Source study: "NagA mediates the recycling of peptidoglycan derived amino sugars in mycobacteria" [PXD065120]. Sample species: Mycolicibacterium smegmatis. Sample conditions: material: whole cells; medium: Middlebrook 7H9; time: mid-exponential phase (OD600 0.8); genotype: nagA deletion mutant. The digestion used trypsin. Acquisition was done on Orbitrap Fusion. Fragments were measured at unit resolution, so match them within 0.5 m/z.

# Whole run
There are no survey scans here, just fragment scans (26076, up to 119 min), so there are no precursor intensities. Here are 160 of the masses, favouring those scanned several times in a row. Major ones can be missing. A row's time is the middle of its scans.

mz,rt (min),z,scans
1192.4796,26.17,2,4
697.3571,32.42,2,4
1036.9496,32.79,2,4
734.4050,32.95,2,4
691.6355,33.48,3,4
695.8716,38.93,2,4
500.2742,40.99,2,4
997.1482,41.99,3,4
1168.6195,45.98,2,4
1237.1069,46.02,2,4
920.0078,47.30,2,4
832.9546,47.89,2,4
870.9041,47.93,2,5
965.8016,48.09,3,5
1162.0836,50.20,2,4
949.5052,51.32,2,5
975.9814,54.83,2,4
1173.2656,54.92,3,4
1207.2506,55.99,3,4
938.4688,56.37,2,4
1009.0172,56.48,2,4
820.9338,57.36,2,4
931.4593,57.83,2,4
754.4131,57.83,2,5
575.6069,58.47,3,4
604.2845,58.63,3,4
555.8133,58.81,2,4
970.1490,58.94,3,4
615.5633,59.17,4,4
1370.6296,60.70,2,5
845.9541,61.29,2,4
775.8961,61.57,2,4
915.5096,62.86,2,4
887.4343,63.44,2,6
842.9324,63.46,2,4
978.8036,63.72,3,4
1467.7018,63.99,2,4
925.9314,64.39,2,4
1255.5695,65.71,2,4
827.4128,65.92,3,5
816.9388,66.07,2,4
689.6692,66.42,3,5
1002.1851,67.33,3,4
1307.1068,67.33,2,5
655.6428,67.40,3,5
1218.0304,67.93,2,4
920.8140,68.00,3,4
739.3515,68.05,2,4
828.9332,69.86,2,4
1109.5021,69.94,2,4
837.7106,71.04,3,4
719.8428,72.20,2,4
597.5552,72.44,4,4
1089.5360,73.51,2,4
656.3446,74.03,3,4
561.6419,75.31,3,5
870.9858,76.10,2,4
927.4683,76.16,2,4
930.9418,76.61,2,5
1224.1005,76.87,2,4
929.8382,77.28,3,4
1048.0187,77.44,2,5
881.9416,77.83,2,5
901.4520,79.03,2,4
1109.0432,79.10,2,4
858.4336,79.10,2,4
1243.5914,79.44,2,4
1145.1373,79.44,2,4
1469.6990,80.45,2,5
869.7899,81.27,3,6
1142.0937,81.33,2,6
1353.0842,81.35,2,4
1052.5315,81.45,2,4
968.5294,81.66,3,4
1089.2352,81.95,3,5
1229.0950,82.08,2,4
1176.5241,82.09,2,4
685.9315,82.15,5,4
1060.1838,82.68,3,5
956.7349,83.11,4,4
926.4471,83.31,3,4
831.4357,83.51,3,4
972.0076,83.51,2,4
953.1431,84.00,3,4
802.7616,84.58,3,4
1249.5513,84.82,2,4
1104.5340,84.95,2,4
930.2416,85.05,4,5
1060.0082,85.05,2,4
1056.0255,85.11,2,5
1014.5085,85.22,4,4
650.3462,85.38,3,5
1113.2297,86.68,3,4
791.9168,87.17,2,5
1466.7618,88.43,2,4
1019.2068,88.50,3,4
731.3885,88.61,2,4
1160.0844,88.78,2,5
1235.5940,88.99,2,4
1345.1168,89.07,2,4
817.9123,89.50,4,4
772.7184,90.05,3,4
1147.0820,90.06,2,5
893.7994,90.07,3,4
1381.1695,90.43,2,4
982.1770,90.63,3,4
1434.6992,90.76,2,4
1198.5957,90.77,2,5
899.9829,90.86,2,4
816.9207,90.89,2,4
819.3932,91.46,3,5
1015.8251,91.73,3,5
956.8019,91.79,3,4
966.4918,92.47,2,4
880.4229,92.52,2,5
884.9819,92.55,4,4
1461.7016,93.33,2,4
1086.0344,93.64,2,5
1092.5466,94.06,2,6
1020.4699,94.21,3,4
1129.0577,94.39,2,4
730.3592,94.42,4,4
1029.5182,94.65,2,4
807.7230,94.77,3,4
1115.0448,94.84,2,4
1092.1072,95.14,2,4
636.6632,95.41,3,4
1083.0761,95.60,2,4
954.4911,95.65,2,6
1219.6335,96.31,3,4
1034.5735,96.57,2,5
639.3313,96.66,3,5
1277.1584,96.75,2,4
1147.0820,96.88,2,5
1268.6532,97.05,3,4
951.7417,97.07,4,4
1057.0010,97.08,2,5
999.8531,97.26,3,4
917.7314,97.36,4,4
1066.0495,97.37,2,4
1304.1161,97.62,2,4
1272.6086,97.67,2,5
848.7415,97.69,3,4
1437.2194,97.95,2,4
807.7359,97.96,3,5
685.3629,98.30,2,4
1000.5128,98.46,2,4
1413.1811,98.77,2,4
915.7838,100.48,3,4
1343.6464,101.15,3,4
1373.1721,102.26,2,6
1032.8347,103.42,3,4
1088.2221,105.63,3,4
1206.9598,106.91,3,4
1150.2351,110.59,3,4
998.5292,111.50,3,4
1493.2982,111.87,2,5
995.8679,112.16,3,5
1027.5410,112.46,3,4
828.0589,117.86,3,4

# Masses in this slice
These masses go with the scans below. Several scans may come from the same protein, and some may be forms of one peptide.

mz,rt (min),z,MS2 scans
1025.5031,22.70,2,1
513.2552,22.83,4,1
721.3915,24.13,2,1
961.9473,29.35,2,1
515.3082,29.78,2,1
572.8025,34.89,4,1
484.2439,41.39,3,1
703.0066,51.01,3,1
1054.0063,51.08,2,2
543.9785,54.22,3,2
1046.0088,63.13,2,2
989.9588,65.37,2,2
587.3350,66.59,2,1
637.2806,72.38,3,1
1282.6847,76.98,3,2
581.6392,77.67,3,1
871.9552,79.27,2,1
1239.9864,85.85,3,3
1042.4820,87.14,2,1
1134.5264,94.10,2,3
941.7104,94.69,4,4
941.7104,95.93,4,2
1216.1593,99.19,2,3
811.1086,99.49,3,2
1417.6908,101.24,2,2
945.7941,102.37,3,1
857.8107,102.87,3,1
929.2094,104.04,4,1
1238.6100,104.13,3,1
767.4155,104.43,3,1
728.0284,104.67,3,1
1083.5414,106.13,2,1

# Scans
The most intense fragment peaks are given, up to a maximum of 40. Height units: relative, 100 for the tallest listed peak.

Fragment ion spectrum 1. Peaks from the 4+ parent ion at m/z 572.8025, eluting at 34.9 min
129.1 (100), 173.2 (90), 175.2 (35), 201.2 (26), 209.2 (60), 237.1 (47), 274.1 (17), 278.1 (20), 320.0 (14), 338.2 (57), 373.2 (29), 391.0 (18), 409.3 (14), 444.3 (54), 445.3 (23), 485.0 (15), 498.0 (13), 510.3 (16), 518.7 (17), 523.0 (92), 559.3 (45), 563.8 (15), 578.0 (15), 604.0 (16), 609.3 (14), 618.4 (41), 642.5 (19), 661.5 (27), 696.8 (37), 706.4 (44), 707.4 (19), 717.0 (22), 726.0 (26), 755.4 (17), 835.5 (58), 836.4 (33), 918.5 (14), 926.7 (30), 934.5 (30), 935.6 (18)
Annotation: 175.2 [y1 +R], 274.1 [y2 +V], 373.2 [y3 +V], 444.3 [y4 +A], 559.3 [y5 +D], 706.4 [y6 +F], 835.5 [y7 +E], 934.5 [y8 +V], 604.0 [y11^2 +GSK], 661.5 [y12^2 +D], 726.0 [y13^2 +E], 926.7 [y17^2], 618.4 [y17^3], 696.8 [y19^3 +HV], 201.2 [b2 +TV], 338.2 [b3 +H], 609.3 [b6 +VTA], 717.0 [y13-H2O^2], 173.2 [a2], 510.3 [a5], 707.4 [y6 iso1], 836.4 [y7 iso1], 935.6 [y8 iso1]
Candidate sequences: {"TVHVTATKEDGSKVEFDAVVR": "99%"}

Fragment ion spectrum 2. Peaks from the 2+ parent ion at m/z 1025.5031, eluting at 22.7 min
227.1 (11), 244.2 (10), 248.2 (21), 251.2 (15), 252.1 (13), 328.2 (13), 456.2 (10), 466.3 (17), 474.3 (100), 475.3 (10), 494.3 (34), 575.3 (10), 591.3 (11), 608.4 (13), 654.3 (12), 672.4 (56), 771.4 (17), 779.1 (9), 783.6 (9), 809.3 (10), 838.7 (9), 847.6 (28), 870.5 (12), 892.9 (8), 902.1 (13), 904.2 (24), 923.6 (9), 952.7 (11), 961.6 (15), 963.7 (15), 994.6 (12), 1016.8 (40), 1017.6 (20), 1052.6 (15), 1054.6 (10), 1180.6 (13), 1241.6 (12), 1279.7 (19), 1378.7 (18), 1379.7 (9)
Annotation: 248.2 [y2 +TK], 474.3 [y4 +PE], 575.3 [y5 +T], 672.4 [y6 +P], 809.3 [y7 +H], 923.6 [y8 +N], 1180.6 [y10 +EQ], 1279.7 [y11 +V], 779.1 [y13^2 +NY], 847.6 [y14^2 +H], 904.2 [y15^2 +I], 961.6 [y16^2 +D], 244.2 [b2 +KD], 494.3 [b4 +IH], 608.4 [b5 +N], 771.4 [b6 +Y], 870.5 [b7 +V], 1241.6 [b10 +EQN], 1378.7 [b11 +H], 902.1 [b15^2], 456.2 [y4-H2O], 654.3 [y6-H2O], 227.1 [b2-NH3], 591.3 [b5-NH3], 466.3 [a4], 952.7 [b16^2 or y16-H2O^2], 1016.8 [prec-H2O^2], 475.3 [y4 iso1], 1379.7 [b11 iso1]
Candidate sequences: {"KDIHNYVEQNHPTPETK": "99%"}

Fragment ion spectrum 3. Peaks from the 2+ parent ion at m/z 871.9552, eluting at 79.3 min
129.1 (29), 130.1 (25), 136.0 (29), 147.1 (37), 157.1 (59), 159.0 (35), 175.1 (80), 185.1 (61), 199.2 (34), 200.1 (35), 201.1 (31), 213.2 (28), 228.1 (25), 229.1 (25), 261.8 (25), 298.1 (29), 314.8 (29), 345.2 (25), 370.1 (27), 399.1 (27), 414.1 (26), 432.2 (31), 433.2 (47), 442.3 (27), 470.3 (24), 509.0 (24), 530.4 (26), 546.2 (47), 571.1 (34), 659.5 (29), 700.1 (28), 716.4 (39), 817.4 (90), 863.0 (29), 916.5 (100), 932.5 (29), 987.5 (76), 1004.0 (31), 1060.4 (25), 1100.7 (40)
Annotation: 175.1 [y1 +R], 433.2 [y4 +SGN], 546.2 [y5 +L], 716.4 [y7 +AV], 817.4 [y8 +T], 916.5 [y9 +V], 987.5 [y10 +A], 1100.7 [y11 +L], 185.1 [b2 +AI], 414.1 [b4 +ND], 157.1 [a2], 863.0 [prec-H2O^2]
Candidate sequences: {"AINDNDLAVTAVLSGNR": "99%"}

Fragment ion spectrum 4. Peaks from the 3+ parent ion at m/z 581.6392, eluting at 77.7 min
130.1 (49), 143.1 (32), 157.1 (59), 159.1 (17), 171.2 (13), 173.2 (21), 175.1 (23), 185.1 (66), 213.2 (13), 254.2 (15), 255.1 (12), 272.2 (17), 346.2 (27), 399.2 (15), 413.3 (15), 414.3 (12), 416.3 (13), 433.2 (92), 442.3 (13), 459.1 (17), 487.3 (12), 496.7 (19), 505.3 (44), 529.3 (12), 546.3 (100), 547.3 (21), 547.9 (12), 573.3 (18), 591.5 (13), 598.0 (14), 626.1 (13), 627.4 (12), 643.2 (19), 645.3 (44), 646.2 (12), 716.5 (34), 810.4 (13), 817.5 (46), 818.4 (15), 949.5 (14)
The same neutral mass as scan 3, in a different charge state, but 2 min earlier. Shared peaks include that scan's b2, y1, y4, y5, y7 and y8.
Annotation: 175.1 [y1 +R], 346.2 [y3 +GN], 433.2 [y4 +S], 546.3 [y5 +L], 645.3 [y6 +V], 716.5 [y7 +A], 817.5 [y8 +T], 459.1 [y9^2 +V], 185.1 [b2 +AI], 643.2 [b6], 272.2 [y2-NH3], 416.3 [y4-NH3], 529.3 [y5-NH3], 810.4 [b8-NH3], 505.3 [b10-H2O^2], 157.1 [a2 or y1-H2O], 547.3 [y5 iso1], 646.2 [y6 iso1], 818.4 [y8 iso1]
Candidate sequences: {"AINDNDLAVTAVLSGNR": "99%"}

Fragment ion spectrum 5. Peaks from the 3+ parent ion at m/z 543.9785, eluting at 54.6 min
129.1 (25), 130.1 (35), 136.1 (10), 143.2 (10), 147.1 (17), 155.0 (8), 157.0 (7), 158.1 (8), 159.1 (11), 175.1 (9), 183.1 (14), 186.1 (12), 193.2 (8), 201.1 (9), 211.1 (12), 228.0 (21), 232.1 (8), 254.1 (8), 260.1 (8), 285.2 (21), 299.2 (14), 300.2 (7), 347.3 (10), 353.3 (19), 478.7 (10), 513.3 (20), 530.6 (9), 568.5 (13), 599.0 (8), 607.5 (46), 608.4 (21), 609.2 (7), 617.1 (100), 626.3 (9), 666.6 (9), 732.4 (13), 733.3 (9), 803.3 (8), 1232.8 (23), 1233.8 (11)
Annotation: 147.1 [y1 +K], 260.1 [y2 +L], 347.3 [y3 +S], 607.5 [y5 +PY], 568.5 [y10^2], 1232.8 [y11 +P], 617.1 [y11^2], 666.6 [y12^2 +V], 228.0 [b2 +LN], 299.2 [b3 +A], 129.1 [y1-H2O], 130.1 [y1-NH3], 211.1 [b2-NH3], 136.1 [immonium Y], 608.4 [y5 iso1], 1233.8 [y11 iso1]
Candidate sequences: {"LNAVPGTEKLPYSLK": "99%"}

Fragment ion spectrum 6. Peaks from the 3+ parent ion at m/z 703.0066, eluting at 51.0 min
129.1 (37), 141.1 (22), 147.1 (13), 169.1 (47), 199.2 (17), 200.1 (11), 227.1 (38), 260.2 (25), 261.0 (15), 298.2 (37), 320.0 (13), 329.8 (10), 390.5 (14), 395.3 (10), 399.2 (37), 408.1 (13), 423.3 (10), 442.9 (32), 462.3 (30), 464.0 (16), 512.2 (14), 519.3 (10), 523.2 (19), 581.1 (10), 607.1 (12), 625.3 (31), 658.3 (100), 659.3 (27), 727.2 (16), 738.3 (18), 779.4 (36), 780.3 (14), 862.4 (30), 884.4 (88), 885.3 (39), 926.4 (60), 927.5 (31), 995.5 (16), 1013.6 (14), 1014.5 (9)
Annotation: 147.1 [y1 +K], 260.2 [y2 +I], 462.3 [y4 +SD], 658.3 [y6 +PV], 329.8 [y6^2], 884.4 [y8 +PE], 442.9 [y8^2], 1013.6 [y9 +E], 779.4 [b7], 390.5 [b7^2], 926.4 [b8 +M[Oxidation]], 464.0 [b8^2], 512.2 [b9^2 +P], 129.1 [y1-H2O], 995.5 [y9-H2O], 659.3 [y6 iso1], 780.3 [b7 iso1], 885.3 [y8 iso1], 927.5 [b8 iso1], 1014.5 [y9 iso1]
Candidate sequences: {"KAPYFDGM[Oxidation]PAEPEPVSDIK": "99%"}

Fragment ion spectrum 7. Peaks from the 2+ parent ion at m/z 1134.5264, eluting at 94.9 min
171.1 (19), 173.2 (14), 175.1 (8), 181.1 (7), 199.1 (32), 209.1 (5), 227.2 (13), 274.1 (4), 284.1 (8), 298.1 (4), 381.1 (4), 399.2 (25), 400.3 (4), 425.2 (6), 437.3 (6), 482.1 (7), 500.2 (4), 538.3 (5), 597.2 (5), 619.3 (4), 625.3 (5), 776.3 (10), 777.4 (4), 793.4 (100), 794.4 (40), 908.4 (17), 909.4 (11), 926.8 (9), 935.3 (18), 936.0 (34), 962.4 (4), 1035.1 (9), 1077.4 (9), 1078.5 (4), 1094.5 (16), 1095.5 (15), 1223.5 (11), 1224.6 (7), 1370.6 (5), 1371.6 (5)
Annotation: 175.1 [y1 +R], 274.1 [y2 +V], 437.3 [y3 +Y], 538.3 [y4 +T], 793.4 [y7 +PAS], 908.4 [y8 +D], 1094.5 [y9 +W], 1223.5 [y10 +E], 1370.6 [y11 +F], 935.3 [y16^2], 298.1 [b3 +SLP], 399.2 [b4 +T], 776.3 [y7-NH3], 1077.4 [y9-NH3], 381.1 [b4-H2O], 173.2 [a2], 597.2 [a6], 400.3 [b4 iso1], 777.4 [y7-NH3 iso1], 794.4 [y7 iso1], 909.4 [y8 iso1], 1078.5 [y9-NH3 iso1], 1224.6 [y10 iso1], 1371.6 [y11 iso1]
Candidate sequences: {"SLPTPEGDTFEWDPASTYVR": "99%"}

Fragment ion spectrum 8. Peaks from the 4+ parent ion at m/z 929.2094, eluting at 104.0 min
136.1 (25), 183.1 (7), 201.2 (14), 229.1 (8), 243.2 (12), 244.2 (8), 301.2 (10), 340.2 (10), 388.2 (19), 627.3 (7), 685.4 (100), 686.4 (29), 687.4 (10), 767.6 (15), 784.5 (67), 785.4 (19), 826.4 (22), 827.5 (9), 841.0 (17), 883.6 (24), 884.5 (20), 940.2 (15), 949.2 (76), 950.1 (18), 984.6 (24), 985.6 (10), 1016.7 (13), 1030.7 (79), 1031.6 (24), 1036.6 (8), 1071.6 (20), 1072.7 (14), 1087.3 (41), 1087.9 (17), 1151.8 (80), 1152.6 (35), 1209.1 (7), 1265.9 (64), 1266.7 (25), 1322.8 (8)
Annotation: 301.2 [y3 +GPK], 685.4 [y7], 784.5 [y8 +V], 883.6 [y9 +V], 984.6 [y10 +T], 1071.6 [y11 +S], 826.4 [b7], 767.6 [b13^2], 841.0 [b14^2 +F], 949.2 [b16^2 +SE], 1030.7 [b17^2 +Y], 1087.3 [b18^2 +L], 1151.8 [b19^2 +E], 1265.9 [b21^2 +LD], 1209.1 [y32-H2O^3], 183.1 [b2-NH3], 940.2 [b16-H2O^2], 229.1 [a3], 388.2 [y4 or b4], 136.1 [immonium Y], 686.4 [y7 iso1], 785.4 [y8 iso1], 827.5 [b7 iso1], 985.6 [y10 iso1], 1072.7 [y11 iso1]
Candidate sequences: {"AQGMWHDPEREPVFSEYLELDLSTVVPSISGPK": "99%"}

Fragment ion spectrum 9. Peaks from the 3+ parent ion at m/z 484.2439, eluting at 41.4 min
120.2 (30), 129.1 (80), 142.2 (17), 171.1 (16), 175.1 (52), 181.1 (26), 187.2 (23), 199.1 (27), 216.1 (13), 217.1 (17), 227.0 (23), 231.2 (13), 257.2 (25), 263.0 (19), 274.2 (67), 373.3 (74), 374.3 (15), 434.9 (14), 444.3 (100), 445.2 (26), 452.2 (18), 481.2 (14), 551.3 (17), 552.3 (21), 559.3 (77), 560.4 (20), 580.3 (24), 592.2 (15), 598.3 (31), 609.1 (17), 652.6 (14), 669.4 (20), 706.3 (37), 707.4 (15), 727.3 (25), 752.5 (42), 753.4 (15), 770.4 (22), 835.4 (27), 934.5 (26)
Relative to scan 1, this peptide measures about 837.47 Da lighter. Shared peaks include scan 1's y1, y2, y3, y4, y5, y6, y7 and y8.
Annotation: 175.1 [y1 +R], 274.2 [y2 +V], 373.3 [y3 +V], 187.2 [y3^2], 444.3 [y4 +A], 559.3 [y5 +D], 706.3 [y6 +F], 835.4 [y7 +E], 934.5 [y8 +V], 257.2 [y2-NH3], 227.0 [b2-H2O], 598.3 [b6-H2O], 580.3 [b11-H2O^2], 217.1 [a2], 374.3 [y3 iso1], 445.2 [y4 iso1], 560.4 [y5 iso1], 707.4 [y6 iso1]
Candidate sequences: {"EDGSKVEFDAVVR": "99%"}

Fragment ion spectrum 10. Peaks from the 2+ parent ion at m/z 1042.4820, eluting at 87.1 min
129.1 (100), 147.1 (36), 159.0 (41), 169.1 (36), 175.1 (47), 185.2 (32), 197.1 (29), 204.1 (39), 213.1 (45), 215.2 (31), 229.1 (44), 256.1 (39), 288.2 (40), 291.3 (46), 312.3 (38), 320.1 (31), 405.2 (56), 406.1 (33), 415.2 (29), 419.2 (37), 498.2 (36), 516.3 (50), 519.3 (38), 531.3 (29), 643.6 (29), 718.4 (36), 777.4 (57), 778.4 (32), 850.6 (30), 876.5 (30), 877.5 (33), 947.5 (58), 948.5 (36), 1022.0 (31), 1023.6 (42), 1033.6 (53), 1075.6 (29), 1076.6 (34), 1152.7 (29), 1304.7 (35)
Annotation: 147.1 [y1 +K], 204.1 [y2 +G], 291.3 [y3 +S], 519.3 [y5 +LN[Deamidated]], 777.4 [y7 +EE], 947.5 [y9 +GI], 1076.6 [y10 +E], 1304.7 [y12 +DI], 229.1 [b2 +LD], 516.3 [b5 +GTE], 129.1 [y1-H2O], 498.2 [b5-H2O], 1033.6 [prec-H2O^2], 778.4 [y7 iso1], 948.5 [y9 iso1]
Candidate sequences: {"LDGTETYDIEGIEELN[Deamidated]SGK": "95%"}

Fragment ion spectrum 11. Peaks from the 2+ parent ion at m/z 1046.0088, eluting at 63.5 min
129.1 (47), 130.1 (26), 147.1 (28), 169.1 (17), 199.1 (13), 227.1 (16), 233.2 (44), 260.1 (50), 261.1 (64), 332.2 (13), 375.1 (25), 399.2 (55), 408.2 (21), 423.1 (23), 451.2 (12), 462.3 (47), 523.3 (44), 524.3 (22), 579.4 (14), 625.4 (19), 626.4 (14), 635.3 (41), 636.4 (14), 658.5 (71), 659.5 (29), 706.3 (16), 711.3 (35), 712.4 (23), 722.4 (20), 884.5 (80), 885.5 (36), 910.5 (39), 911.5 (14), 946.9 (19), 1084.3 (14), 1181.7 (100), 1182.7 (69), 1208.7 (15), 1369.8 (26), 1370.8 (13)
Relative to scan 6, this peptide measures about 15.99 Da lighter. Shared peaks include scan 6's y1, y2, y4, y6 and y8. Shifted by that mass: that scan's b8 to 910.5.
Annotation: 147.1 [y1 +K], 260.1 [y2 +I], 375.1 [y3 +D], 462.3 [y4 +S], 658.5 [y6 +PV], 884.5 [y8 +PE], 1181.7 [y11 +PAE], 1369.8 [y13 +GM], 946.9 [y17^2], 722.4 [b6], 910.5 [b8 +GM], 129.1 [y1-H2O], 579.4 [a5], 659.5 [y6 iso1], 885.5 [y8 iso1], 911.5 [b8 iso1], 1182.7 [y11 iso1], 1370.8 [y13 iso1]
Candidate sequences: {"KAPYFDGMPAEPEPVSDIK": "99%"}

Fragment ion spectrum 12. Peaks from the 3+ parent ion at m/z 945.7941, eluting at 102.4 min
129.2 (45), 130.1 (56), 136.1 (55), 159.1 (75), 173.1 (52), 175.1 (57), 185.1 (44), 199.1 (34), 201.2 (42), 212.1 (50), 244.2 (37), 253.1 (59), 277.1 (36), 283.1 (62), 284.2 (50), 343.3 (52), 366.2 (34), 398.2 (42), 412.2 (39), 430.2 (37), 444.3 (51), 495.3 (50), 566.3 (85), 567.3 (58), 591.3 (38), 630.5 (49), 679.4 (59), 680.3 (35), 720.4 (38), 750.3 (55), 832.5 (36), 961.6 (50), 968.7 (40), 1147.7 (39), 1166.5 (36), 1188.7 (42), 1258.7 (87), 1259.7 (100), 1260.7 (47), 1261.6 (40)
Annotation: 175.1 [y1 +R], 343.3 [y3 +PA], 444.3 [y4 +T], 591.3 [y5 +F], 832.5 [y7 +IQ], 961.6 [y8 +E], 1258.7 [y11 +PSI], 253.1 [b2 +DH], 366.2 [b3 +I], 495.3 [b4 +E], 566.3 [b5 +A], 679.4 [b6 +I], 750.3 [b7 +A], 1166.5 [b10 +N[Deamidated]WD], 159.1 [immonium W]
Candidate sequences: {"DHIEAIAN[Deamidated]WDPNAEPSIEIQFTPAR": "35%", "DHIEAIANWDPNAEPSIEIQFTPAR as its M+1 isotope": "35%", "DHIEAIANWDPN[Deamidated]AEPSIEIQFTPAR": "10%", "DHIEAIANWDPNAEPSIEIQ[Deamidated]FTPAR": "5%"}

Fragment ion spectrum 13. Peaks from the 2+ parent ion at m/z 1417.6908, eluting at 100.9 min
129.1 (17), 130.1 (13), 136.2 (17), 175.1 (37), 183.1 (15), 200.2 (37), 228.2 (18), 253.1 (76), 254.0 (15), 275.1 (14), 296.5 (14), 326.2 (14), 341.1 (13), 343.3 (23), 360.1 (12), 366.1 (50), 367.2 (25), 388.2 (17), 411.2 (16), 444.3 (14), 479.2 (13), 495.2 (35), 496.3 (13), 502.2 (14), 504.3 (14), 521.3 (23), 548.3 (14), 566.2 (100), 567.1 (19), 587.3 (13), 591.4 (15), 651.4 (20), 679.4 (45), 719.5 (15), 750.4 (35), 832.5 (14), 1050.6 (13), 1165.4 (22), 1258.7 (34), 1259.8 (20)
Annotation: 175.1 [y1 +R], 343.3 [y3 +PA], 444.3 [y4 +T], 591.4 [y5 +F], 719.5 [y6 +Q], 832.5 [y7 +I], 1258.7 [y11], 253.1 [b2 +DH], 366.1 [b3 +I], 495.2 [b4 +E], 566.2 [b5 +A], 679.4 [b6 +I], 750.4 [b7 +A], 1050.6 [b9 +NW], 1165.4 [b10 +D], 228.2 [y2-H2O], 326.2 [y3-NH3], 548.3 [b5-H2O], 651.4 [a6], 496.3 [b4 iso1], 567.1 [b5 iso1], 1259.8 [y11 iso1]
Candidate sequences: {"DHIEAIANWDPNAEPSIEIQFTPAR": "99%"}

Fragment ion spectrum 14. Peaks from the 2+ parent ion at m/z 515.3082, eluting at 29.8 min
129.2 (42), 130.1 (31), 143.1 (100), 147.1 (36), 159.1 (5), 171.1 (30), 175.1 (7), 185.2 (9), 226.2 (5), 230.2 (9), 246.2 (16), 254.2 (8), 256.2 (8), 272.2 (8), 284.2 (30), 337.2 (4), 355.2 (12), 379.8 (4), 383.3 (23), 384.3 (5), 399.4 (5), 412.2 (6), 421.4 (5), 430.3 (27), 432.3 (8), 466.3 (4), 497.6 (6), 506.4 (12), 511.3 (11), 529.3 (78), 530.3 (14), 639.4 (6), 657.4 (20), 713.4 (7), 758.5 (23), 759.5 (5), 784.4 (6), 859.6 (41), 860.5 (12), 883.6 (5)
Annotation: 147.1 [y1 +K], 246.2 [y2 +V], 432.3 [y3 +W], 529.3 [y4 +P], 657.4 [y5 +K], 758.5 [y6 +T], 379.8 [y6^2], 859.6 [y7 +T], 430.3 [y7^2], 171.1 [b2 +GL], 272.2 [b3 +T], 784.4 [b7], 883.6 [b8 +V], 129.2 [y1-H2O], 511.3 [y4-H2O], 639.4 [y5-H2O], 254.2 [b3-H2O], 355.2 [b4-H2O], 143.1 [a2], 506.4 [prec-H2O^2], 159.1 [immonium W], 530.3 [y4 iso1], 759.5 [y6 iso1], 860.5 [y7 iso1]
Candidate sequences: {"GLTTKPWVK": "99%"}

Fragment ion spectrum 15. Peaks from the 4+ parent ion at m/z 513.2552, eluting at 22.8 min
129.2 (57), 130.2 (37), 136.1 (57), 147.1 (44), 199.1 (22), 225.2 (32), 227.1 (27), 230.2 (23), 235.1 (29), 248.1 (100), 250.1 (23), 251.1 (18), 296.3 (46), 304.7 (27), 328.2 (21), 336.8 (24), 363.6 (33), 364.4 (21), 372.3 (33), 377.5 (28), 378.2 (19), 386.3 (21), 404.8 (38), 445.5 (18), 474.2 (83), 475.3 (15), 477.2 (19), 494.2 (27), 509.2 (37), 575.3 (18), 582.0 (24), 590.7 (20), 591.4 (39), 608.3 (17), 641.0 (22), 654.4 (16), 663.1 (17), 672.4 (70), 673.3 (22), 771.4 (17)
Same neutral mass as scan 2, at another charge and at about the same time. The peaks in common include that scan's b4, b5, b6, y2, y4, y5 and y6.
Annotation: 147.1 [y1 +K], 248.1 [y2 +T], 474.2 [y4 +PE], 575.3 [y5 +T], 672.4 [y6 +P], 336.8 [y6^2], 590.7 [y10^2], 494.2 [b4], 608.3 [b5 +N], 304.7 [b5^2], 771.4 [b6 +Y], 386.3 [b6^2], 129.2 [y1-H2O], 230.2 [y2-H2O], 654.4 [y6-H2O], 227.1 [b2-NH3], 477.2 [b4-NH3], 136.1 [immonium Y], 475.3 [y4 iso1], 673.3 [y6 iso1]
Candidate sequences: {"KDIHNYVEQNHPTPETK": "99%"}

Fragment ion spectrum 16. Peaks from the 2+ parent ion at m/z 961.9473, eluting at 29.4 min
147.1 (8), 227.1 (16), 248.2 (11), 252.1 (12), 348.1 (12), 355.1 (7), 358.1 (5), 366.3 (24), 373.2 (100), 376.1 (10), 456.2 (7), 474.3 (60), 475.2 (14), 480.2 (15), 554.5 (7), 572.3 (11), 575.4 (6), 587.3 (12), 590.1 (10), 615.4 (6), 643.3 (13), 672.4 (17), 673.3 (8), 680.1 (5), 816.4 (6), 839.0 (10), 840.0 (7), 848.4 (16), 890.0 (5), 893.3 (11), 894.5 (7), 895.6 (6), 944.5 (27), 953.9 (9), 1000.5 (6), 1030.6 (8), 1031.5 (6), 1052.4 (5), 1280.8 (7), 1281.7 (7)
Against scan 2, this peptide measures about 127.11 Da lighter. Recurring here: that scan's y2, y4, y5 and y6.
Annotation: 147.1 [y1 +K], 248.2 [y2 +T], 474.3 [y4 +PE], 575.4 [y5 +T], 672.4 [y6 +P], 1052.4 [y9 +Q[Deamidated]NH], 1280.8 [y11 +VE], 848.4 [y14^2 +HNY], 366.3 [b3 +DIH], 480.2 [b4 +N], 643.3 [b5 +Y], 1000.5 [b8 +VEQ[Deamidated]], 456.2 [y4-H2O], 348.1 [b3-H2O], 615.4 [a5], 953.9 [prec-NH3^2], 475.2 [y4 iso1], 673.3 [y6 iso1]
Candidate sequences: {"DIHNYVEQ[Deamidated]NHPTPETK": "75%", "DIHNYVEQN[Deamidated]HPTPETK": "20%"}

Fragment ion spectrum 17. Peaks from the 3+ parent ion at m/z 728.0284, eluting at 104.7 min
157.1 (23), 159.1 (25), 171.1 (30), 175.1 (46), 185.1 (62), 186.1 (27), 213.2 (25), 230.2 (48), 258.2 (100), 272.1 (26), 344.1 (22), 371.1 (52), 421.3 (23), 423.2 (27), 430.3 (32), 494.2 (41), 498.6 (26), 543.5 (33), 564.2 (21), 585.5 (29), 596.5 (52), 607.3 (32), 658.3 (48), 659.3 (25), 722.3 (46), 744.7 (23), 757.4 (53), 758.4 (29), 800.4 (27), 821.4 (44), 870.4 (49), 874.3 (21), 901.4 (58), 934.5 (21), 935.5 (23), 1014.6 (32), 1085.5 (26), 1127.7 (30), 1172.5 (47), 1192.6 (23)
Annotation: 175.1 [y1 +R], 423.2 [y3 +TM[Oxidation]], 494.2 [y4 +A], 607.3 [y5 +L], 722.3 [y6 +D], 821.4 [y7 +V], 934.5 [y8 +I], 596.5 [y10^2 +PC[Carbamidomethyl]], 213.2 [b2 +VI], 344.1 [b3 +M], 157.1 [y1-H2O], 874.3 [b8-H2O], 185.1 [a2]
Candidate sequences: {"VIMQDFTGVPC[Carbamidomethyl]IVDLATM[Oxidation]R": "99%"}

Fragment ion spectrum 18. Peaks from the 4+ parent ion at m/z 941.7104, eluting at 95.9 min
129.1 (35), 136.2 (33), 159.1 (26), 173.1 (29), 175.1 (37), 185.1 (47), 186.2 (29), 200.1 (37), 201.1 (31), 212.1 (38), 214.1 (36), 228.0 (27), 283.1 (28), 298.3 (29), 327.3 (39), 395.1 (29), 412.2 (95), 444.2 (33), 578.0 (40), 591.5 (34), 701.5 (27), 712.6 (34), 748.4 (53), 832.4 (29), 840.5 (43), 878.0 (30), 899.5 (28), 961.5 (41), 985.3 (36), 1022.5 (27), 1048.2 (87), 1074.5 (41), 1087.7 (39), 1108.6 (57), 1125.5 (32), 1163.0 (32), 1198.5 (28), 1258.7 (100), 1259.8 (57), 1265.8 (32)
Relative to scan 13, the neutral mass is about 929.45 Da heavier. Shared peaks include scan 13's y1, y4, y7 and y11.
Annotation: 175.1 [y1 +R], 444.2 [y4 +TPA], 832.4 [y7 +IQF], 961.5 [y8 +E], 1074.5 [y9 +I], 1258.7 [y11 +PS], 748.4 [b14^2], 840.5 [b16^2 +IA], 1048.2 [b19^2 +NWD], 1087.7 [b20-H2O^2], 701.5 [b7 or y6-H2O], 159.1 [immonium W], 1259.8 [y11 iso1]
Candidate sequences: {"TEDGANITKDHIEAIANWDPNAEPSIEIQFTPAR": "90%"}

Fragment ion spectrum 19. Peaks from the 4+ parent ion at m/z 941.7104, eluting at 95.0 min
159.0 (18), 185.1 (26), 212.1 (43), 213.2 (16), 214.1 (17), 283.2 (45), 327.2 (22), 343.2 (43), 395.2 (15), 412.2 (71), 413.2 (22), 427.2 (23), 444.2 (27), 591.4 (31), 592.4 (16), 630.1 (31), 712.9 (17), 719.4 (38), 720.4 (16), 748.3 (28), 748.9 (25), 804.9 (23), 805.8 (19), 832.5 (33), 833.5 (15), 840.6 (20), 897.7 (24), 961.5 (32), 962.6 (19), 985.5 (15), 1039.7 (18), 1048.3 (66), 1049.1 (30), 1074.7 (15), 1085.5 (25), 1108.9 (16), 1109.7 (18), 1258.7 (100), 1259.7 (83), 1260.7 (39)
The same precursor as scan 18. The peaks in common include that scan's b14^2, b16^2, b19^2, y4, y7, y8, y9 and y11.
Annotation: 343.2 [y3 +PAR], 444.2 [y4 +T], 591.4 [y5 +F], 719.4 [y6 +Q], 832.5 [y7 +I], 961.5 [y8 +E], 1074.7 [y9 +I], 1258.7 [y11 +PS], 630.1 [y11^2], 712.9 [b13^2], 748.3 [b14^2 +A], 804.9 [b15^2 +I], 840.6 [b16^2 +A], 1048.3 [b19^2 +NWD], 427.2 [y4-NH3], 897.7 [b17^2 or b25^3], 159.0 [immonium W], 592.4 [y5 iso1], 720.4 [y6 iso1], 833.5 [y7 iso1], 962.6 [y8 iso1], 1259.7 [y11 iso1]
Candidate sequences: {"TEDGANITKDHIEAIANWDPNAEPSIEIQFTPAR": "90%"}

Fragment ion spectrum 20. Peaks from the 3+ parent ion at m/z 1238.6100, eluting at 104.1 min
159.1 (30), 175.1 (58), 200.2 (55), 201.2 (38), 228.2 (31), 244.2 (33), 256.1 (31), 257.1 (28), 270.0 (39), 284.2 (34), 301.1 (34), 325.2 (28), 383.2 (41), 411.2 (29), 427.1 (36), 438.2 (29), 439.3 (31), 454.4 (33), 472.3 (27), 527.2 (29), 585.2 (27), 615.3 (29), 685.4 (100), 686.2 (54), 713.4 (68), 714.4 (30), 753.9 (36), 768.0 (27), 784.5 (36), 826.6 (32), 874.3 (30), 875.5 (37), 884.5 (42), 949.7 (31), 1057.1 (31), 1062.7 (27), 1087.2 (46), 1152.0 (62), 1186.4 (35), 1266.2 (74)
The same neutral mass as scan 8, at another charge and at about the same time. Shared peaks include that scan's b18^2, y3, y7 and y8.
Annotation: 244.2 [y2 +PK], 301.1 [y3 +G], 685.4 [y7], 784.5 [y8 +V], 200.2 [b2 +AQ], 527.2 [b9^2], 884.5 [b15^2], 1087.2 [b18^2 +EYL], 159.1 [immonium W], 686.2 [y7 iso1]
Candidate sequences: {"AQGMWHDPEREPVFSEYLELDLSTVVPSISGPK": "90%"}

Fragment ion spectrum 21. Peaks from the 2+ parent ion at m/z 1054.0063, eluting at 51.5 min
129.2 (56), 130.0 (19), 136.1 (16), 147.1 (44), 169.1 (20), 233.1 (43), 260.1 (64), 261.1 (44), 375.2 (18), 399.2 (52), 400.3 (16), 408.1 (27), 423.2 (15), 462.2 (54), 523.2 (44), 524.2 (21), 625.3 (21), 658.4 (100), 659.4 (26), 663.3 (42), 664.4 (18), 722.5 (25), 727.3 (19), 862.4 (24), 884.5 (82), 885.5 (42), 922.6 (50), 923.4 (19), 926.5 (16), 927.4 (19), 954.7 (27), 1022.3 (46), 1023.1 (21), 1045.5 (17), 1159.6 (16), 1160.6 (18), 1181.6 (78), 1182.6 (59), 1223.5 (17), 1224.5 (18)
Same neutral mass as scan 6, in a different charge state and at about the same time. Shared peaks include scan 6's b8, y1, y2, y4, y6 and y8.
Annotation: 147.1 [y1 +K], 260.1 [y2 +I], 375.2 [y3 +D], 462.2 [y4 +S], 658.4 [y6 +PV], 884.5 [y8 +PE], 1181.6 [y11 +PAE], 954.7 [y17^2], 722.5 [b6], 926.5 [b8 +GM[Oxidation]], 1223.5 [b11 +PAE], 129.2 [y1-H2O], 136.1 [immonium Y], 659.4 [y6 iso1], 885.5 [y8 iso1], 1182.6 [y11 iso1]
Candidate sequences: {"KAPYFDGM[Oxidation]PAEPEPVSDIK": "99%"}

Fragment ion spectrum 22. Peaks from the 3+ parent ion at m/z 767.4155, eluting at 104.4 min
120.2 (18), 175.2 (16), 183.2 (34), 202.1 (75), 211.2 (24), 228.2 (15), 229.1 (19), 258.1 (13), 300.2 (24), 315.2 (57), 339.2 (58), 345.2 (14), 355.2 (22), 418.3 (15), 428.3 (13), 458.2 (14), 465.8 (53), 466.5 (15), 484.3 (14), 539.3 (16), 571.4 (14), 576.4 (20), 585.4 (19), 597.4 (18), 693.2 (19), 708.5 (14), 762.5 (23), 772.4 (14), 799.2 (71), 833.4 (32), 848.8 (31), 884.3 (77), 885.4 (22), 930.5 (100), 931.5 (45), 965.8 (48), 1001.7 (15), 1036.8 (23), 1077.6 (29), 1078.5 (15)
Annotation: 418.3 [y4], 576.4 [y6 +SA], 762.5 [y8 +GE], 833.4 [y9 +A], 930.5 [y10 +P], 465.8 [y10^2], 708.5 [y14^2], 202.1 [b2 +SN], 315.2 [b3 +L], 428.3 [b4 +I], 772.4 [b8], 539.3 [y11^2 or b11-H2O^2], 1077.6 [y11 or b22^2], 120.2 [immonium F], 931.5 [y10 iso1]
Candidate sequences: {"SNLIGMGVIPLQFPAGESAASLK": "99%"}

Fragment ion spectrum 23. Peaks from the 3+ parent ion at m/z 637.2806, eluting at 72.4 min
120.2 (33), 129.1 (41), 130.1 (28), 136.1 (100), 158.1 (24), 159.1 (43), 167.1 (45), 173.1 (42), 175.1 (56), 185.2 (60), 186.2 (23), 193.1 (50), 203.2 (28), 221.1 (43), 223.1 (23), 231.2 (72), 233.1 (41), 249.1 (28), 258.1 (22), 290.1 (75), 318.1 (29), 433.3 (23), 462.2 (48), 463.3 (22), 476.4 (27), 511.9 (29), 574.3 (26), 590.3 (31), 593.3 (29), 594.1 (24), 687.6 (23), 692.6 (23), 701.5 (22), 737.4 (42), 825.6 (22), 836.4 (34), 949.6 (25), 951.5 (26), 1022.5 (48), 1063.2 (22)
Annotation: 175.1 [y1 +R], 290.1 [y2 +D], 203.2 [y3^2 +D], 462.2 [y4 +G], 590.3 [y5 +K], 737.4 [y6 +F], 836.4 [y7 +V], 951.5 [y8 +D], 476.4 [y8^2], 318.1 [y8^3], 1022.5 [y9 +A], 511.9 [y9^2], 593.3 [y10^2 +Y], 701.5 [y12^2 +ES], 825.6 [y14^2 +FT], 158.1 [y1-NH3], 233.1 [a2], 120.2 [immonium F], 136.1 [immonium Y]
Candidate sequences: {"EMFTESYADVFKGDDR": "99%"}

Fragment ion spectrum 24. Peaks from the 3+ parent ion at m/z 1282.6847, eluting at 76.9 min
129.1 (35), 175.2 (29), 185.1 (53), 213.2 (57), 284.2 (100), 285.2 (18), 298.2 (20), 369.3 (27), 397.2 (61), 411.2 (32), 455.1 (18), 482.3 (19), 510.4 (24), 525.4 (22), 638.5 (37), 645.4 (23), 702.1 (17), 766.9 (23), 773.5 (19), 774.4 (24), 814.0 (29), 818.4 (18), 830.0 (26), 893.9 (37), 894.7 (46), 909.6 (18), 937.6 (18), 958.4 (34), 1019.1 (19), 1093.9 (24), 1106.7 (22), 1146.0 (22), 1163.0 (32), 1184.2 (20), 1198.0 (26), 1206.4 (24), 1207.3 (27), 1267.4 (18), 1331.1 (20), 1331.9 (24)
Annotation: 773.5 [y7], 893.9 [y17^2], 958.4 [y18^2 +K], 1163.0 [y23^2], 1331.1 [y26^2 +HIS], 1093.9 [y32^3], 213.2 [b2 +VL], 284.2 [b3 +A], 397.2 [b4 +L], 510.4 [b5 +L], 129.1 [y1-H2O], 185.1 [a2], 369.3 [a4]
Candidate sequences: {"VLALLGDSVTTDHISPAGAIKPGTPAAQYLDANGVERK": "90%"}

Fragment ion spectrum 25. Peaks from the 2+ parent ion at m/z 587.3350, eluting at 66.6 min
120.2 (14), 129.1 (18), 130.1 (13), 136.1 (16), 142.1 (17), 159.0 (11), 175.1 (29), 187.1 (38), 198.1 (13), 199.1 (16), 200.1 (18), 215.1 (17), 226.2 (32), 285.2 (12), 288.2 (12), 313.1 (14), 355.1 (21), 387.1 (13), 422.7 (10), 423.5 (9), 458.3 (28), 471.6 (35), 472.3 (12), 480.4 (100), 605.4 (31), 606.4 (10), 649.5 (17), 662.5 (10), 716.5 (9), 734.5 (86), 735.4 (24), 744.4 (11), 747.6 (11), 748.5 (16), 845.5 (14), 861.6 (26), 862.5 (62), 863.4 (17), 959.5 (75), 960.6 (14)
Annotation: 175.1 [y1 +R], 288.2 [y2 +L], 387.1 [y3 +V], 458.3 [y4 +A], 605.4 [y5 +F], 734.5 [y6 +E], 862.5 [y7 +Q], 959.5 [y8 +P], 480.4 [y8^2], 215.1 [b2 +LT], 187.1 [a2], 120.2 [immonium F], 606.4 [y5 iso1], 735.4 [y6 iso1], 863.4 [y7 iso1], 960.6 [y8 iso1]
Candidate sequences: {"LTPQEFAVLR": "99%"}

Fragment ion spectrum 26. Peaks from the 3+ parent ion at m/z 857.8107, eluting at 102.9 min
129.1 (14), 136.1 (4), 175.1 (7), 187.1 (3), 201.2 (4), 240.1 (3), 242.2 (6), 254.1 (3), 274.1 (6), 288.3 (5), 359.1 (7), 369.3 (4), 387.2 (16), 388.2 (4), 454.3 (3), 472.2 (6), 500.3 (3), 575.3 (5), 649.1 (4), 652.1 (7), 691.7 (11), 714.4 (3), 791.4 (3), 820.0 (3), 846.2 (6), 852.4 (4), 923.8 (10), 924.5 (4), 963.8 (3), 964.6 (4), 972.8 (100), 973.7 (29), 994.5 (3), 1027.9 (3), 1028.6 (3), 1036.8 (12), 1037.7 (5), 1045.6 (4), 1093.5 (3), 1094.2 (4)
Annotation: 175.1 [y1 +R], 575.3 [y4 +MLR], 288.3 [y4^2], 652.1 [y11^2], 846.2 [y15^2], 923.8 [y17^2 +GV], 972.8 [y18^2 +P], 1036.8 [y19^2 +K], 691.7 [y19^3], 201.2 [b2 +LS], 387.2 [b4 +GE], 500.3 [b5 +I], 240.1 [b3-H2O], 369.3 [b4-H2O], 964.6 [b10-H2O], 388.2 [b4 iso1]
Candidate sequences: {"LSGEIKPGVTATDVVLTVTDMLRR": "90%"}

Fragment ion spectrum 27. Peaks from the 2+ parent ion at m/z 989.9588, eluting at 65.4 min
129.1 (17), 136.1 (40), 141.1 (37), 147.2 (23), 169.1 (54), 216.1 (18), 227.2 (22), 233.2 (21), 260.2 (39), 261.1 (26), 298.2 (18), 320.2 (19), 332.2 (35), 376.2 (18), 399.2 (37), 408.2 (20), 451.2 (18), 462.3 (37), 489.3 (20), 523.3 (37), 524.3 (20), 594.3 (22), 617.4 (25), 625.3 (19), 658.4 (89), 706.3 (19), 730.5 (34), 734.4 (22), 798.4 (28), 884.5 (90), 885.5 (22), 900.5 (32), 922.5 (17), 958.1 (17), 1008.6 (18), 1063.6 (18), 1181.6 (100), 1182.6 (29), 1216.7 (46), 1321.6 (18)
Compared with scan 6, the neutral mass is about 128.09 Da lighter. Recurring here: scan 6's y1, y2, y4, y6 and y8. Moved by the same mass: scan 6's b8 to 798.4 (b7 here).
Annotation: 147.2 [y1 +K], 260.2 [y2 +I], 462.3 [y4 +SD], 658.4 [y6 +PV], 884.5 [y8 +PE], 1181.6 [y11 +PAE], 169.1 [b2 +AP], 332.2 [b3 +Y], 594.3 [b5 +FD], 798.4 [b7 +GM[Oxidation]], 1321.6 [b12], 129.1 [y1-H2O], 141.1 [a2], 451.2 [a4], 136.1 [immonium Y], 885.5 [y8 iso1], 1182.6 [y11 iso1]
Candidate sequences: {"APYFDGM[Oxidation]PAEPEPVSDIK": "99%"}

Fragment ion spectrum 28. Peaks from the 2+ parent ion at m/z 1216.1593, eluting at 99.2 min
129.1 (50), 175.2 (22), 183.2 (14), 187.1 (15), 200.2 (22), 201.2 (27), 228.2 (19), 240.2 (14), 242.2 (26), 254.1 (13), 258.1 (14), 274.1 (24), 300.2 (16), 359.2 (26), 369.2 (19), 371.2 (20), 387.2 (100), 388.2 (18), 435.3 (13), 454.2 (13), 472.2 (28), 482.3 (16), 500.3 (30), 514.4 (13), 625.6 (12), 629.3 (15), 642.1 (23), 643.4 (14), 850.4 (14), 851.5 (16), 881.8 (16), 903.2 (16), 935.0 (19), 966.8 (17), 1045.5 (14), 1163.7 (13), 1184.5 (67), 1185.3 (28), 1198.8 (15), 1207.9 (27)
Relative to scan 26, this peptide measures about 140.11 Da lighter. Shared peaks include scan 26's b2, b4, b5 and y1. Moved by the same mass, divided by the ion's charge: that scan's y4 to 435.3 (y3 here), y19^2 to 966.8 (y18^2 here).
Annotation: 175.2 [y1 +R], 435.3 [y3 +M[Oxidation]L], 851.5 [y7], 966.8 [y18^2], 201.2 [b2 +LS], 258.1 [b3 +G], 387.2 [b4 +E], 500.3 [b5 +I], 183.2 [b2-H2O], 240.2 [b3-H2O], 369.2 [b4-H2O], 482.3 [b5-H2O], 359.2 [a4], 472.2 [a5], 388.2 [b4 iso1]
Candidate sequences: {"LSGEIKPGVTATDVVLTVTDM[Oxidation]LR": "90%"}

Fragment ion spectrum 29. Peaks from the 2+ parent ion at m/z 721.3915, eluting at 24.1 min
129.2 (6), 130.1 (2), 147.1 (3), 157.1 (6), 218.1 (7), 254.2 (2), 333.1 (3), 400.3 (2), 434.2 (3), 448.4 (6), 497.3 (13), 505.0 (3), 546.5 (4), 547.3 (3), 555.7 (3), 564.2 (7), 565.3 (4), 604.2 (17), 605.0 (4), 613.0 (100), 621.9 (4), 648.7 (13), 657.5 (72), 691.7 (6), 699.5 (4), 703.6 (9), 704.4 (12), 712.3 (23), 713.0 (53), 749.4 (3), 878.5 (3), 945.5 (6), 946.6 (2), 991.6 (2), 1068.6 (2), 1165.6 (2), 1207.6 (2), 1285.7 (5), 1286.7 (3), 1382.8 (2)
Annotation: 147.1 [y1 +K], 218.1 [y2 +A], 333.1 [y3 +D], 434.2 [y4 +T], 547.3 [y5 +L], 945.5 [y8 +RIE], 1285.7 [y11 +PQD], 254.2 [b2 +RP], 497.3 [b4 +QD], 448.4 [b7^2 +RIE], 505.0 [b8^2 +L], 613.0 [b10^2 +TD], 648.7 [b11^2 +A], 749.4 [b6-NH3], 878.5 [b7-NH3], 991.6 [b8-NH3], 1207.6 [b10-NH3], 604.2 [b10-NH3^2 or b10-H2O^2], 712.3 [prec-H2O^2], 946.6 [y8 iso1], 1286.7 [y11 iso1]
Candidate sequences: {"RPQDRIELTDAK": "99%"}

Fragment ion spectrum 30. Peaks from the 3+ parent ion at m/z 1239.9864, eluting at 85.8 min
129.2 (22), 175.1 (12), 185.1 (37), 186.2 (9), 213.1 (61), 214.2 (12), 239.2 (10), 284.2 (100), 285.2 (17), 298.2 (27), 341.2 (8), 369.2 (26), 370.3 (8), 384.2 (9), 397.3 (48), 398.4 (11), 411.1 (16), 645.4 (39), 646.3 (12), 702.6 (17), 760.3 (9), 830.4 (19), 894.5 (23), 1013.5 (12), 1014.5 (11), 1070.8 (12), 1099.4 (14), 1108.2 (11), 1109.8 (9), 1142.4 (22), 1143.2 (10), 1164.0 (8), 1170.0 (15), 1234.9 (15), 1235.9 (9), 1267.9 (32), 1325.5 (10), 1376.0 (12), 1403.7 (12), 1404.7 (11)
Relative to scan 24, this peptide measures about 128.09 Da lighter. Shared peaks include scan 24's b2, b3 and b4. Moved by the same mass: that scan's y7 to 645.4 (y6 here).
Annotation: 175.1 [y1 +R], 645.4 [y6], 760.3 [y7 +D], 1403.7 [y13], 702.6 [y13^2], 1142.4 [y23^2], 213.1 [b2 +VL], 284.2 [b3 +A], 397.3 [b4 +L], 185.1 [a2], 398.4 [b4 iso1], 646.3 [y6 iso1], 1404.7 [y13 iso1]
Candidate sequences: {"VLALLGDSVTTDHISPAGAIKPGTPAAQYLDANGVER": "90%"}

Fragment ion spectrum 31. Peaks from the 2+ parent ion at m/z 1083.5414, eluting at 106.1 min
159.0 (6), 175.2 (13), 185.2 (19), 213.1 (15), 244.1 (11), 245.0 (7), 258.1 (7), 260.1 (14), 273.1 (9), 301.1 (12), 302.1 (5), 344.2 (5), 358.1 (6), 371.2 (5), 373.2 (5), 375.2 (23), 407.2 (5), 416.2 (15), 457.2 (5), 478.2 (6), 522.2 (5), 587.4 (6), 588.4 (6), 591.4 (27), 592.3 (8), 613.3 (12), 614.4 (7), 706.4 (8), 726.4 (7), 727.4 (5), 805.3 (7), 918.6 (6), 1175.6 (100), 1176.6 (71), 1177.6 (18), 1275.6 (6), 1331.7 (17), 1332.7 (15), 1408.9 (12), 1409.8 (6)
Compared with scan 17, the neutral mass is about 16.00 Da lighter. Recurring here: that scan's b2, b3 and y1. Moved by the same mass: that scan's y3 to 407.2, y4 to 478.2, y5 to 591.4, y6 to 706.4, y7 to 805.3.
Annotation: 175.2 [y1 +R], 407.2 [y3 +TM], 478.2 [y4 +A], 591.4 [y5 +L], 706.4 [y6 +D], 805.3 [y7 +V], 918.6 [y8 +I], 1175.6 [y10 +PC[Carbamidomethyl]], 1331.7 [y12 +GV], 213.1 [b2 +VI], 344.2 [b3 +M], 587.4 [b5 +QD], 185.2 [a2], 592.3 [y5 iso1], 1176.6 [y10 iso1], 1332.7 [y12 iso1]
Candidate sequences: {"VIMQDFTGVPC[Carbamidomethyl]IVDLATMR": "99%"}

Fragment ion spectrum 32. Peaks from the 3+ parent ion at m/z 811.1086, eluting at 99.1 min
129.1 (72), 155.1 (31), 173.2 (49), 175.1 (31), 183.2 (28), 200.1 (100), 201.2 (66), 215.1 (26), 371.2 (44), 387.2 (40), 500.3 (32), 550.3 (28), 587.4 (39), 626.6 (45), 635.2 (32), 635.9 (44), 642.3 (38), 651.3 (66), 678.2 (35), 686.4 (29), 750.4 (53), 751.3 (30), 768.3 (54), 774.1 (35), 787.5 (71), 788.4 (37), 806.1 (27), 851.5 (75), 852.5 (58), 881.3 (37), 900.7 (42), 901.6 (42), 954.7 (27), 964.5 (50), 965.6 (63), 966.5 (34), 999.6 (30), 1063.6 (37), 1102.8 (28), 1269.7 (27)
The same neutral mass as scan 28, at another charge and at about the same time. The peaks in common include that scan's b4, b5, y1 and y7.
Annotation: 175.1 [y1 +R], 550.3 [y4 +DM[Oxidation]L], 651.3 [y5 +T], 750.4 [y6 +V], 851.5 [y7 +T], 964.5 [y8 +L], 1063.6 [y9 +V], 387.2 [b4], 500.3 [b5 +I], 1269.7 [b13], 635.2 [b13^2], 183.2 [b2-H2O], 965.6 [b10-NH3], 173.2 [a2], 751.3 [y6 iso1]
Candidate sequences: {"LSGEIKPGVTATDVVLTVTDM[Oxidation]LR": "99%"}

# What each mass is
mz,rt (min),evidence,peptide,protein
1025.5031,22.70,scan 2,KDIHNYVEQNHPTPETK,acnA
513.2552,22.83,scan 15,KDIHNYVEQNHPTPETK,acnA
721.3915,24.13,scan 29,RPQDRIELTDAK,acnA
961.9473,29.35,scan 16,DIHNYVEQ[Deamidated]NHPTPETK (site uncertain),acnA
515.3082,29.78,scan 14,GLTTKPWVK,acnA
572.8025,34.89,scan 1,TVHVTATKEDGSKVEFDAVVR,acnA
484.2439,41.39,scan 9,EDGSKVEFDAVVR,acnA
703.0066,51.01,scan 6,KAPYFDGM[Oxidation]PAEPEPVSDIK,acnA
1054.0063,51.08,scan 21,KAPYFDGM[Oxidation]PAEPEPVSDIK,acnA
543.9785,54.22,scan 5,LNAVPGTEKLPYSLK,acnA
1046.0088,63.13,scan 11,KAPYFDGMPAEPEPVSDIK,acnA
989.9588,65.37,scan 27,APYFDGM[Oxidation]PAEPEPVSDIK,acnA
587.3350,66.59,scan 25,LTPQEFAVLR,peptide-methionine (R)-S-oxide reductase (I7FK99)
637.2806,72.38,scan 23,EMFTESYADVFKGDDR,acnA
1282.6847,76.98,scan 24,VLALLGDSVTTDHISPAGAIKPGTPAAQYLDANGVERK,acnA
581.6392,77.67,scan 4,AINDNDLAVTAVLSGNR,acnA
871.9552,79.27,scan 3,AINDNDLAVTAVLSGNR,acnA
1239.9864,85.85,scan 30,VLALLGDSVTTDHISPAGAIKPGTPAAQYLDANGVER,acnA
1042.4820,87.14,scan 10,LDGTETYDIEGIEELN[Deamidated]SGK,acnA
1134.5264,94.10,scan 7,SLPTPEGDTFEWDPASTYVR,acnA
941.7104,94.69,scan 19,TEDGANITKDHIEAIANWDPNAEPSIEIQFTPAR,acnA
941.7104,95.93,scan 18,TEDGANITKDHIEAIANWDPNAEPSIEIQFTPAR,acnA
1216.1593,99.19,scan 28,LSGEIKPGVTATDVVLTVTDM[Oxidation]LR,acnA
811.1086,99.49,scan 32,LSGEIKPGVTATDVVLTVTDM[Oxidation]LR,acnA
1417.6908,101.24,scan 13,DHIEAIANWDPNAEPSIEIQFTPAR,acnA
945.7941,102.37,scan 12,DHIEAIAN[Deamidated]WDPNAEPSIEIQFTPAR (modification uncertain),acnA
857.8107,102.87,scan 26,LSGEIKPGVTATDVVLTVTDMLRR,acnA
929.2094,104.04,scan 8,AQGMWHDPEREPVFSEYLELDLSTVVPSISGPK,acnA
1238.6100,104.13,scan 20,AQGMWHDPEREPVFSEYLELDLSTVVPSISGPK,acnA
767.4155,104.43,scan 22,SNLIGMGVIPLQFPAGESAASLK,acnA
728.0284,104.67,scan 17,VIMQDFTGVPC[Carbamidomethyl]IVDLATM[Oxidation]R,acnA
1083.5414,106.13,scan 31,VIMQDFTGVPC[Carbamidomethyl]IVDLATMR,acnA

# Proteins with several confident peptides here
- Scans 1, 2, 3, 4, 5, 6, 7, 8, 9, 10, 11, 12, 13, 14, 15, 16, 17, 18, 19, 20, 21, 22, 23, 24, 26, 27, 28, 29, 30, 31 and 32: 22 peptides of Aconitate hydratase A (acnA, A0QX20). These scans cover residues 32-46, 55-107, 253-276, 345-389, 394-410, 501-509, 561-577, 648-663, 666-704, 708-745, 850-891 and 895-915 of its 943 residues.